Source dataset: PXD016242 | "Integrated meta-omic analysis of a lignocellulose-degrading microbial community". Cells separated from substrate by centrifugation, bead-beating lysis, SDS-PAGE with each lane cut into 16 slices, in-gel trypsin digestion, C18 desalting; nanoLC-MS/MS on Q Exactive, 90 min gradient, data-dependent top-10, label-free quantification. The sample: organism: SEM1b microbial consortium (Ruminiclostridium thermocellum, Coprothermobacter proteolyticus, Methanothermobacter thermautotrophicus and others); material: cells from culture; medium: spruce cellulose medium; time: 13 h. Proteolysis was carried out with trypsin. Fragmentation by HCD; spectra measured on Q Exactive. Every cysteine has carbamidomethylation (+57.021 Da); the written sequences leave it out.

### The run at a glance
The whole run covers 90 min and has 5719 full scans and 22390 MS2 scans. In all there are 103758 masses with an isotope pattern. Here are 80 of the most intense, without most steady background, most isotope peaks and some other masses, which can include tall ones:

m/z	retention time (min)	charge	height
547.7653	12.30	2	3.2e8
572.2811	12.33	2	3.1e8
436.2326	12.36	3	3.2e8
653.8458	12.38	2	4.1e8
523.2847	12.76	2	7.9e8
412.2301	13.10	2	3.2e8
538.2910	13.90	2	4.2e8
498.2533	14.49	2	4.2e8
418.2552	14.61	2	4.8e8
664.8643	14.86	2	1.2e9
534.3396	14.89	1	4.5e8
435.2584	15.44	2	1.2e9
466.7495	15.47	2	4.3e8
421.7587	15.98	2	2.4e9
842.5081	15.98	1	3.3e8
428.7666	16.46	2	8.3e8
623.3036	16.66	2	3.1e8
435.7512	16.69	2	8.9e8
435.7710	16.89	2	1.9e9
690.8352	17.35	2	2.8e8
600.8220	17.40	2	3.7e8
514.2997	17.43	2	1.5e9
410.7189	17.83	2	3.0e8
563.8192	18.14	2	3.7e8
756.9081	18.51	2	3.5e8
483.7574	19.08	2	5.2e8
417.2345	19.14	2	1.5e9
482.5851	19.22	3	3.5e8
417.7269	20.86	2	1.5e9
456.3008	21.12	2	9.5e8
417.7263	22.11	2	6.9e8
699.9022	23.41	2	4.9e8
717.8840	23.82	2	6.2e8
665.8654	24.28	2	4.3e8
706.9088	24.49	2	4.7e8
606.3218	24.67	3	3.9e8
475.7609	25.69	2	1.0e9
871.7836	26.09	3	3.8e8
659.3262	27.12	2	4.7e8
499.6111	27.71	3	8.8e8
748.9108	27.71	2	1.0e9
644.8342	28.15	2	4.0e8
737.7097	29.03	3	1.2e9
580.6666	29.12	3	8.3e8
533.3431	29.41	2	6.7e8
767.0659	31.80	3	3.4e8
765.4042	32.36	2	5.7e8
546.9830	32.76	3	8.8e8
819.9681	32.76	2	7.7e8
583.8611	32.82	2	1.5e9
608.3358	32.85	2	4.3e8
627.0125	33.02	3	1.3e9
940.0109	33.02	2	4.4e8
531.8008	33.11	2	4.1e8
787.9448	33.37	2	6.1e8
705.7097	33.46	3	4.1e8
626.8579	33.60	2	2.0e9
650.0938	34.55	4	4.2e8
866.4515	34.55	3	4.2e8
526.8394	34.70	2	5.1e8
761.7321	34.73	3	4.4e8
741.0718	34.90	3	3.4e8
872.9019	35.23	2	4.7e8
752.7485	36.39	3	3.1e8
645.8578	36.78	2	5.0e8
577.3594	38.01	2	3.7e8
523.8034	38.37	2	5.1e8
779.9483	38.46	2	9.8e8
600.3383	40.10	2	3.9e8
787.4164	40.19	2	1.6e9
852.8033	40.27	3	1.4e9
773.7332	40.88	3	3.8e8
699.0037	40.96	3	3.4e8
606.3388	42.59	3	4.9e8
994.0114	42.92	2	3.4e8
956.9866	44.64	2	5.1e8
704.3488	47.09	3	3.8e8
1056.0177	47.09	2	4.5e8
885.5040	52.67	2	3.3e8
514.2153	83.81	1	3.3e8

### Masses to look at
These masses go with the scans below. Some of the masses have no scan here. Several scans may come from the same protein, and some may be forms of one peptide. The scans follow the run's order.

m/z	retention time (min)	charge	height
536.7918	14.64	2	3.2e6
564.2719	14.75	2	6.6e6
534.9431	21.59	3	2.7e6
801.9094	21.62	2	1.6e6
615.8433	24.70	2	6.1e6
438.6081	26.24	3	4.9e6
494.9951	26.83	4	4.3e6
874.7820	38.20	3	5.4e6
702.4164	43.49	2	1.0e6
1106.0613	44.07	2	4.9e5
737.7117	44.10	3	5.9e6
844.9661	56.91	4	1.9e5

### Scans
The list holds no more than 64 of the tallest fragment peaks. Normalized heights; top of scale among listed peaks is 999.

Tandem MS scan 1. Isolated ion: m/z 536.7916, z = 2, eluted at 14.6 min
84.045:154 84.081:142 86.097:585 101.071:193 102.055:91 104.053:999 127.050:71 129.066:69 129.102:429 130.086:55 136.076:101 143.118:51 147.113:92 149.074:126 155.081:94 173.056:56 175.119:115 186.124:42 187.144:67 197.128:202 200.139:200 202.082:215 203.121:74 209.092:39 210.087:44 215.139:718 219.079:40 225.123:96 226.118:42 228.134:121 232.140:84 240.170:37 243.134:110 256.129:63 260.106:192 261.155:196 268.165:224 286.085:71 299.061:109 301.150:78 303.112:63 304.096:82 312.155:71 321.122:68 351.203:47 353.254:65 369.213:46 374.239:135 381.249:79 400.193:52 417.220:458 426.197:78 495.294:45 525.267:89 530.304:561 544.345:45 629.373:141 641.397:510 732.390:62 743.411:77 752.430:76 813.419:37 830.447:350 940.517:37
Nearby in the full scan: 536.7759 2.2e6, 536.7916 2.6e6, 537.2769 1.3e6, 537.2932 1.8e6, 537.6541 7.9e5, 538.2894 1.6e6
First choice: EISNVIGQGR
Match confidence: almost certain
Source protein: Radical SAM domain protein (Cthe_0930, A3DDY5, Acetivibrio thermocellus)
Peak assignments:
* 84.05 = immonium E-H2O
* 86.10 = immonium L/I
* 101.07 = immonium Q
* 102.06 = a(1)
* 175.12 = y(1)
* 215.14 = a(2)
* 225.12 = b(2)-H2O
* 232.14 = y(2)
* 243.13 = b(2)
* 301.15 = int. SNV
* 312.16 = b(3)-H2O
* 400.19 = y(4)-NH3
* 417.22 = y(4)
* 426.20 = b(4)-H2O
* 525.27 = b(5)-H2O
* 530.30 = y(5)
* 629.37 = y(6)
* 743.41 = y(7)
* 813.42 = y(8)-NH3
* 830.45 = y(8)

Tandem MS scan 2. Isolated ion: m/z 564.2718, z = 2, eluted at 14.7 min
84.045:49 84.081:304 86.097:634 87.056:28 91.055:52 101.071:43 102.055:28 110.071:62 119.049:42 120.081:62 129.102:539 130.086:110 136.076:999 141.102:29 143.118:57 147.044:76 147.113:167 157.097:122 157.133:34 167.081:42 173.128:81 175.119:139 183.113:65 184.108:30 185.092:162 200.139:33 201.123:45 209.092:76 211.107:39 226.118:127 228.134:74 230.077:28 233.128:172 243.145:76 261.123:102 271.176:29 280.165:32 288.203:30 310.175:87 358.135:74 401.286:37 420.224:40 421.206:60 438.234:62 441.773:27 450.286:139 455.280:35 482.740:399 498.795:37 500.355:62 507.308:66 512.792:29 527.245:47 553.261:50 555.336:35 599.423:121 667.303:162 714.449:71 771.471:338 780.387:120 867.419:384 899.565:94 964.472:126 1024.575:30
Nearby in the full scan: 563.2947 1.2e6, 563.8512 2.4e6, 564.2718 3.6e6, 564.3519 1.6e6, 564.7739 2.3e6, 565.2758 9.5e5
First choice: none found

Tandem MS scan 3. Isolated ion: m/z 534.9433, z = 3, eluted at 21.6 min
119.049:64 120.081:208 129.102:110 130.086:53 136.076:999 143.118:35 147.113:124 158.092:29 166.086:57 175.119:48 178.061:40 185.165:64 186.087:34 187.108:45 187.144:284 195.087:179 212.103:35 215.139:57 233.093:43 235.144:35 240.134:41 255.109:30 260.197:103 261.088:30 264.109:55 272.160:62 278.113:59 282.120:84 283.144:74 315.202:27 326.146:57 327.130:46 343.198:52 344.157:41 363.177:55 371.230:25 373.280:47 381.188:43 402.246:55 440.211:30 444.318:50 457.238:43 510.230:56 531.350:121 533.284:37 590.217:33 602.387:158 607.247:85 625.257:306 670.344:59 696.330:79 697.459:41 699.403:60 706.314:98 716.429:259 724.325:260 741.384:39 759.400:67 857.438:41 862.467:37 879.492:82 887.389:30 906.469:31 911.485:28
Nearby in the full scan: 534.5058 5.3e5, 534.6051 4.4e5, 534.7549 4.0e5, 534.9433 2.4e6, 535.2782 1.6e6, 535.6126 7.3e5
First choice: GHSVEDVYNASALIK
Match confidence: almost certain
Source protein: Radical SAM domain protein (Cthe_0930, A3DDY5, Acetivibrio thermocellus)
Peak assignments:
* 129.10 = y(1)-H2O
* 130.09 = y(1)-NH3
* 136.08 = immonium Y
* 147.11 = y(1)
* 158.09 = int. NA-CO
* 186.09 = int. NA
* 187.11 = int. SV
* 187.14 = y(3)²⁺
* 195.09 = b(2)
* 260.20 = y(2)
* 264.11 = b(3)-H2O
* 272.16 = int. SAL
* 278.11 = int. YN
* 282.12 = b(3)
* 343.20 = int. ASAL
* 344.16 = int. NASA
* 363.18 = b(4)-H2O
* 373.28 = y(3)
* 381.19 = b(4)
* 444.32 = y(4)
* 510.23 = b(5)
* 531.35 = y(5)
* 602.39 = y(6)
* 607.25 = b(6)-H2O
* 625.26 = b(6)
* 696.33 = a(7)
* 699.40 = y(7)-NH3
* 706.31 = b(7)-H2O
* 716.43 = y(7)
* 724.33 = b(7)
* 862.47 = y(8)-NH3
* 879.49 = y(8)
* 887.39 = b(8)

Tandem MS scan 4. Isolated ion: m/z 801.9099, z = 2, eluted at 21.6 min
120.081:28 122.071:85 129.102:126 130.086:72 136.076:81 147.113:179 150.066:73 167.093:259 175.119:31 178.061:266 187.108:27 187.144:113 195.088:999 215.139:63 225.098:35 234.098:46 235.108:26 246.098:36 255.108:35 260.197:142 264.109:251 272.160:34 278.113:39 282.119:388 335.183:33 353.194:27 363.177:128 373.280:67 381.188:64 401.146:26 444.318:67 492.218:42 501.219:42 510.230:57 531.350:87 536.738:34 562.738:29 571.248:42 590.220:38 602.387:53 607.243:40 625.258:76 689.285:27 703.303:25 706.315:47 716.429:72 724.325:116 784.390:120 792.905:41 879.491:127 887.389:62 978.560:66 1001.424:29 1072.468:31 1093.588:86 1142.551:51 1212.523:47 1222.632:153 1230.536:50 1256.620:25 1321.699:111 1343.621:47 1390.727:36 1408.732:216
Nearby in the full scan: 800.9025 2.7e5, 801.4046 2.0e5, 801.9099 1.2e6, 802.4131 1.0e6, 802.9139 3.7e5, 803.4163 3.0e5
The same neutral mass as scan 3, in a different charge state and at about the same time. The peaks in common include scan 3's y(1), y(2), y(3), y(4), y(5), y(6), y(7) and y(8).
First choice: GHSVEDVYNASALIK
Match confidence: almost certain
Source protein: Radical SAM domain protein (Cthe_0930, A3DDY5, Acetivibrio thermocellus)
Peak assignments:
* 129.10 = y(1)-H2O
* 130.09 = y(1)-NH3
* 136.08 = immonium Y
* 147.11 = y(1)
* 167.09 = a(2)
* 187.11 = int. SV
* 195.09 = b(2)
* 225.10 = int. HS
* 260.20 = y(2)
* 264.11 = b(3)-H2O
* 272.16 = int. SAL
* 278.11 = int. YN
* 282.12 = b(3)
* 353.19 = a(4)
* 363.18 = b(4)-H2O
* 373.28 = y(3)
* 381.19 = b(4)
* 444.32 = y(4)
* 492.22 = b(5)-H2O
* 501.22 = b(9)²⁺
* 510.23 = b(5)
* 531.35 = y(5)
* 536.74 = b(10)²⁺
* 571.25 = b(11)-H2O²⁺
* 602.39 = y(6)
* 607.24 = b(6)-H2O
* 625.26 = b(6)
* 706.32 = b(7)-H2O
* 716.43 = y(7)
* 724.33 = b(7)
* 792.91 = precursor-H2O²⁺
* 879.49 = y(8)
* 887.39 = b(8)
* 978.56 = y(9)
* 1001.42 = b(9)
* 1072.47 = b(10)
* 1093.59 = y(10)
* 1212.52 = b(12)-H2O
* 1222.63 = y(11)
* 1230.54 = b(12)
* 1321.70 = y(12)
* 1343.62 = b(13)
* 1390.73 = y(13)-H2O
* 1408.73 = y(13)

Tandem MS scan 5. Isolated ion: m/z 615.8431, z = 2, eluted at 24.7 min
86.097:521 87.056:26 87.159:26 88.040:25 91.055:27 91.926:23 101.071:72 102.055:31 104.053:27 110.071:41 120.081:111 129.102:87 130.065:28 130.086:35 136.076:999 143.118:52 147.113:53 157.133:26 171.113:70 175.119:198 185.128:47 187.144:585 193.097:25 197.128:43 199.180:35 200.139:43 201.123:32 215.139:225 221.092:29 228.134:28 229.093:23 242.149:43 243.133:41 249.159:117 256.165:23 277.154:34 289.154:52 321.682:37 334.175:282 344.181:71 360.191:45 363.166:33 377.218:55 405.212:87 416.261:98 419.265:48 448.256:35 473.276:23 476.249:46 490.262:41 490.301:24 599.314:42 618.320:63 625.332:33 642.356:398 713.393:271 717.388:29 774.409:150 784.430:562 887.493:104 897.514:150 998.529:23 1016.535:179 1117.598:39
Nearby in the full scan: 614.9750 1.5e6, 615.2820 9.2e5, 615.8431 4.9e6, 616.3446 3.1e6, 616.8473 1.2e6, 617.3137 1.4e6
First choice: TIELGVQSLDR
Match confidence: highly likely
Source protein: Radical SAM domain protein (Cthe_0930, A3DDY5, Acetivibrio thermocellus)
Peak assignments:
* 86.10 = immonium L/I
* 88.04 = immonium D
* 101.07 = immonium Q
* 102.06 = immonium E
* 175.12 = y(1)
* 187.14 = a(2)
* 197.13 = b(2)-H2O
* 215.14 = b(2)
* 344.18 = b(3)
* 490.26 = y(4)
* 618.32 = y(5)
* 717.39 = y(6)
* 774.41 = y(7)
* 887.49 = y(8)
* 998.53 = y(9)-H2O
* 1016.54 = y(9)

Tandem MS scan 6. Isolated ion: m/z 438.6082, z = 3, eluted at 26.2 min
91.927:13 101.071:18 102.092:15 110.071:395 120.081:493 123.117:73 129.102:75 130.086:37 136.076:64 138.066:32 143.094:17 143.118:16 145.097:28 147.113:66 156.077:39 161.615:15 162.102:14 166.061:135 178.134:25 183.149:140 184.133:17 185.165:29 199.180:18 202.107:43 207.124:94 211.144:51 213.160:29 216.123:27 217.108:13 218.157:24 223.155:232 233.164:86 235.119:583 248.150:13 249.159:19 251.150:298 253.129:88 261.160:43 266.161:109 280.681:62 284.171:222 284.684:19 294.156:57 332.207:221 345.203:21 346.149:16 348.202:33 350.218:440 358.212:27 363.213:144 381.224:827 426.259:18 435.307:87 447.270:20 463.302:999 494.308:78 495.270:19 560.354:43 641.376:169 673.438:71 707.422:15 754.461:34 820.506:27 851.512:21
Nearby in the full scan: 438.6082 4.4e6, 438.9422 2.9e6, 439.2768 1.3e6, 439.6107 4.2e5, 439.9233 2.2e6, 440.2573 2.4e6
First choice: HIVIPIFIPHK
Match confidence: almost certain
Source protein: Radical SAM domain protein (Cthe_0930, A3DDY5, Acetivibrio thermocellus)
Peak assignments:
* 110.07 = immonium H
* 120.08 = immonium F
* 129.10 = y(1)-H2O
* 130.09 = y(1)-NH3
* 147.11 = y(1)
* 183.15 = int. IP-CO
* 185.17 = int. IV-CO
* 207.12 = int. PH-CO
* 211.14 = int. IP
* 213.16 = int. IV
* 223.16 = a(2)
* 233.16 = int. IF-CO
* 235.12 = int. PH
* 251.15 = b(2)
* 261.16 = int. IF
* 266.16 = y(2)-H2O
* 280.68 = b(5)²⁺
* 284.17 = y(2)
* 332.21 = b(3)-H2O
* 348.20 = int. IPH
* 350.22 = b(3)
* 358.21 = int. PIF
* 363.21 = y(3)-H2O
* 381.22 = y(3)
* 426.26 = y(7)²⁺
* 435.31 = a(4)
* 463.30 = b(4)
* 494.31 = y(4)
* 495.27 = int. FIPH
* 560.35 = b(5)
* 641.38 = y(5)
* 673.44 = b(6)
* 754.46 = y(6)
* 820.51 = b(7)
* 851.51 = y(7)

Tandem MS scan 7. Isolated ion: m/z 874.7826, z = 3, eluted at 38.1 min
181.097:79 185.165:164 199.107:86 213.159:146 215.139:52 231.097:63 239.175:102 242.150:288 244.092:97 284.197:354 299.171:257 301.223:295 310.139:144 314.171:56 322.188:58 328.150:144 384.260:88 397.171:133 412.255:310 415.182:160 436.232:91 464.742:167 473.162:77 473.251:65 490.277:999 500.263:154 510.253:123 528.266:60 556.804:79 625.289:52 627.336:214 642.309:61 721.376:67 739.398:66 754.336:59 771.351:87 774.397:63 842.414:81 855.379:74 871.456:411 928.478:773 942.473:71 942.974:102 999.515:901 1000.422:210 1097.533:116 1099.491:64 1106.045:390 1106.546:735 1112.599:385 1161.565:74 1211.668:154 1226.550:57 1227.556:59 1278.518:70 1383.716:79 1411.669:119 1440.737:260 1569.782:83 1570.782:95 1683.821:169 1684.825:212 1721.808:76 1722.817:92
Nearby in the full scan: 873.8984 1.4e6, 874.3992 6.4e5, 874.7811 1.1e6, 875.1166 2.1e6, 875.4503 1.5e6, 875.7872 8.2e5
First choice: IGLQPTESINEGGDVIAGPFHPAFR
Match confidence: almost certain
Source protein: Radical SAM domain protein (Cthe_0930, A3DDY5, Acetivibrio thermocellus)
Peak assignments:
* 181.10 = int. PT-H2O
* 185.17 = int. VI-CO
* 199.11 = int. PT
* 213.16 = int. VI
* 231.10 = int. TE
* 242.15 = int. LQ
* 244.09 = int. NE
* 284.20 = b(3)
* 299.17 = int. GLQ
* 310.14 = int. PTE-H2O
* 314.17 = y(5)²⁺
* 322.19 = y(2)
* 328.15 = int. PTE
* 384.26 = a(4)
* 412.26 = b(4)
* 415.18 = int. PTES
* 436.23 = y(7)²⁺
* 464.74 = y(8)²⁺
* 473.25 = y(4)-NH3
* 490.28 = y(4)
* 500.26 = y(9)²⁺
* 528.27 = int. PTESI
* 556.80 = y(10)²⁺
* 627.34 = y(5)
* 642.31 = int. PTESIN
* 739.40 = b(7)
* 774.40 = y(6)
* 842.41 = y(16)²⁺
* 871.46 = y(7)
* 928.48 = y(8)
* 942.47 = y(18)²⁺
* 942.97 = y(18)²⁺ isotope
* 999.52 = y(9)
* 1097.53 = y(21)-NH3²⁺
* 1106.05 = y(21)²⁺
* 1106.55 = b(22)-H2O²⁺
* 1112.60 = y(10)
* 1161.57 = y(22)-NH3²⁺
* 1211.67 = y(11)
* 1383.72 = y(13)
* 1411.67 = b(14)
* 1440.74 = y(14)
* 1569.78 = y(15)
* 1570.78 = y(15) isotope
* 1683.82 = y(16)
* 1684.83 = y(16) isotope

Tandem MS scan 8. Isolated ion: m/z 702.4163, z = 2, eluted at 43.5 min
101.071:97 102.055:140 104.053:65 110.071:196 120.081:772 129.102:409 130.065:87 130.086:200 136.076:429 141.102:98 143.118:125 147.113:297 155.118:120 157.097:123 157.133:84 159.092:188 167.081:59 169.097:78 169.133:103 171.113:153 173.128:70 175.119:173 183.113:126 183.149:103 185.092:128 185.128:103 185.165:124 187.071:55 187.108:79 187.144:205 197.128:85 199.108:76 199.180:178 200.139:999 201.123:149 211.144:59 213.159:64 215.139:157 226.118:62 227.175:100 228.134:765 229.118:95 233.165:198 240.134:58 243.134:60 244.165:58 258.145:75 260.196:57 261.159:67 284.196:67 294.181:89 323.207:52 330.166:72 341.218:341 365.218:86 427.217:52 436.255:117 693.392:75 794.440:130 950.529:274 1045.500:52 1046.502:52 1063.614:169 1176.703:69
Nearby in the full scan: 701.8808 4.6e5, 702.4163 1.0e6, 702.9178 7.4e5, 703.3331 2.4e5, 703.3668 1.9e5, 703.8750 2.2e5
First choice: NILLGVTGSIAAFK
Match confidence: almost certain
Source protein: Coenzyme A biosynthesis bifunctional protein CoaBC (coaBC, B5Y9P4, Coprothermobacter proteolyticus)
Peak assignments:
* 120.08 = immonium F
* 129.10 = y(1)-H2O
* 130.09 = y(1)-NH3
* 143.12 = int. LG-CO
* 147.11 = y(1)
* 157.10 = int. GV
* 157.13 = int. IA-CO
* 171.11 = int. LG
* 173.13 = int. VT-CO
* 183.11 = int. VT-H2O
* 185.13 = int. IA
* 199.18 = int. IL-CO
* 200.14 = a(2)
* 201.12 = int. VT
* 227.18 = int. IL
* 228.13 = b(2)
* 240.13 = int. GVT-H2O
* 258.15 = int. GVT
* 284.20 = int. LLG
* 294.18 = y(2)
* 323.21 = b(3)-H2O
* 341.22 = b(3)
* 365.22 = y(3)
* 436.26 = y(4)
* 693.39 = y(7)
* 794.44 = y(8)
* 950.53 = y(10)
* 1063.61 = y(11)
* 1176.70 = y(12)

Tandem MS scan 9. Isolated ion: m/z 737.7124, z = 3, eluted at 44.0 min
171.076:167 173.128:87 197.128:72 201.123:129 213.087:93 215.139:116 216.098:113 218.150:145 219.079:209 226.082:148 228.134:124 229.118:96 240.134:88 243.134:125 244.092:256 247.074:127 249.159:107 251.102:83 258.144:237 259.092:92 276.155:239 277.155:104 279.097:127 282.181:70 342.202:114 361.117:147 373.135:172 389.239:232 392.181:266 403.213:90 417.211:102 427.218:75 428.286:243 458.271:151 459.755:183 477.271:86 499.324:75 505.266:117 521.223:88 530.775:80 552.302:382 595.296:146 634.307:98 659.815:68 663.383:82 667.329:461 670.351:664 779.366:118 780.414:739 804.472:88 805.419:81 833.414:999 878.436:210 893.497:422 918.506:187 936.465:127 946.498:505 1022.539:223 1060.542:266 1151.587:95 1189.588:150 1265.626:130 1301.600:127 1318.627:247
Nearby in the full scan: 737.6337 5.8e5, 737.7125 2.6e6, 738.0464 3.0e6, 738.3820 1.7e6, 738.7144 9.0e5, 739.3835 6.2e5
First choice: LSTRPDYINEEILDYLEK
Match confidence: almost certain
Source protein: Radical SAM domain protein (Cthe_0930, A3DDY5, Acetivibrio thermocellus)
Peak assignments:
* 173.13 = a(2)
* 201.12 = b(2)
* 213.09 = int. PD
* 215.14 = int. EI-CO
* 216.10 = int. NE-CO
* 226.08 = int. NE-H2O
* 228.13 = int. IN
* 229.12 = int. LD
* 243.13 = int. EI
* 244.09 = int. NE
* 249.16 = int. YI-CO
* 251.10 = int. DY-CO
* 258.14 = y(2)-H2O
* 259.09 = int. EE
* 276.16 = y(2)
* 277.16 = int. YI
* 279.10 = int. DY
* 342.20 = int. ILD
* 373.14 = int. NEE
* 389.24 = y(3)
* 392.18 = int. DYI
* 417.21 = b(7)²⁺
* 458.27 = b(4)
* 505.27 = int. ILDY
* 521.22 = int. DYLE
* 530.78 = b(9)²⁺
* 552.30 = y(4)
* 595.30 = b(10)²⁺
* 659.82 = b(11)²⁺
* 667.33 = y(5)
* 670.35 = b(6)
* 780.41 = y(6)
* 805.42 = a(7)
* 833.41 = b(7)
* 893.50 = y(7)
* 918.51 = a(8)
* 946.50 = b(8)
* 1022.54 = y(8)
* 1060.54 = b(9)
* 1151.59 = y(9)
* 1189.59 = b(10)
* 1265.63 = y(10)
* 1301.60 = b(11)-NH3
* 1318.63 = b(11)

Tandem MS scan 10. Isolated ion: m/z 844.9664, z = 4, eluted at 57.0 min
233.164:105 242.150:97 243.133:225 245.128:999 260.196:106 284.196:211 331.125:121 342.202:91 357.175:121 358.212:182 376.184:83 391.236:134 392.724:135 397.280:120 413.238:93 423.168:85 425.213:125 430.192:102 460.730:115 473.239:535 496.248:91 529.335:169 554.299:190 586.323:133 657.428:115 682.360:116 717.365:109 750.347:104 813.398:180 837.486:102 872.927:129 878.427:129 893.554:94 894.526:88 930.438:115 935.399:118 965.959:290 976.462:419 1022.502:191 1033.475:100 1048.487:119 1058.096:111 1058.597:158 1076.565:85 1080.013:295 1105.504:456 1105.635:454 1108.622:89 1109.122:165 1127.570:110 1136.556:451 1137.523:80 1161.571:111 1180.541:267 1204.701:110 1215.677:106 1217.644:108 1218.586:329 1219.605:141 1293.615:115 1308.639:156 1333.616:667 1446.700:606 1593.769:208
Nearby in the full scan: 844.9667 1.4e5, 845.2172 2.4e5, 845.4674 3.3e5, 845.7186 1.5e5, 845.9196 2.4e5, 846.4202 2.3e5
First choice: IEAGTFMVAAAVTGGDVIIENIVPDHVKPITAK
Match confidence: highly likely
Source protein: UDP-N-acetylglucosamine 1-carboxyvinyltransferase (murA, A3DIN6, Acetivibrio thermocellus)
Peak assignments:
* 243.13 = b(2)
* 529.34 = y(5)
* 657.43 = y(6)
* 750.35 = b(7)
* 837.49 = y(15)²⁺
* 893.55 = y(8)
* 1058.10 = y(20)²⁺
* 1058.60 = y(20)²⁺ isotope
* 1105.64 = y(10)
* 1108.62 = y(21)²⁺
* 1109.12 = y(21)²⁺ isotope
* 1204.70 = y(11)

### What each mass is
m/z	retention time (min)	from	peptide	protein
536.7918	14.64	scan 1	EISNVIGQGR	Radical SAM domain protein (A3DDY5)
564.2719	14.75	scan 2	unknown	-
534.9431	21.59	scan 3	GHSVEDVYNASALIK	Radical SAM domain protein (A3DDY5)
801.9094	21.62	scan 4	GHSVEDVYNASALIK	Radical SAM domain protein (A3DDY5)
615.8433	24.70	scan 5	TIELGVQSLDR	Radical SAM domain protein (A3DDY5)
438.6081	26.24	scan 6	HIVIPIFIPHK	Radical SAM domain protein (A3DDY5)
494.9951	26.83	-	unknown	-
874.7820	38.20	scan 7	IGLQPTESINEGGDVIAGPFHPAFR	Radical SAM domain protein (A3DDY5)
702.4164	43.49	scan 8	NILLGVTGSIAAFK	coaBC
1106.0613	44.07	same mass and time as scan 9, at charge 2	LSTRPDYINEEILDYLEK	Radical SAM domain protein (A3DDY5)
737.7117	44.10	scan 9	LSTRPDYINEEILDYLEK	Radical SAM domain protein (A3DDY5)
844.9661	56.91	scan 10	IEAGTFMVAAAVTGGDVIIENIVPDHVKPITAK	murA

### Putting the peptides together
- Scans 1, 3, 4, 5, 6, 7 and 9: 6 peptides of Radical SAM domain protein (Cthe_0930, A3DDY5, Acetivibrio thermocellus). These scans cover residues 5-15, 96-113, 118-128, 137-151, 239-263 and 298-307 of its 338 residues.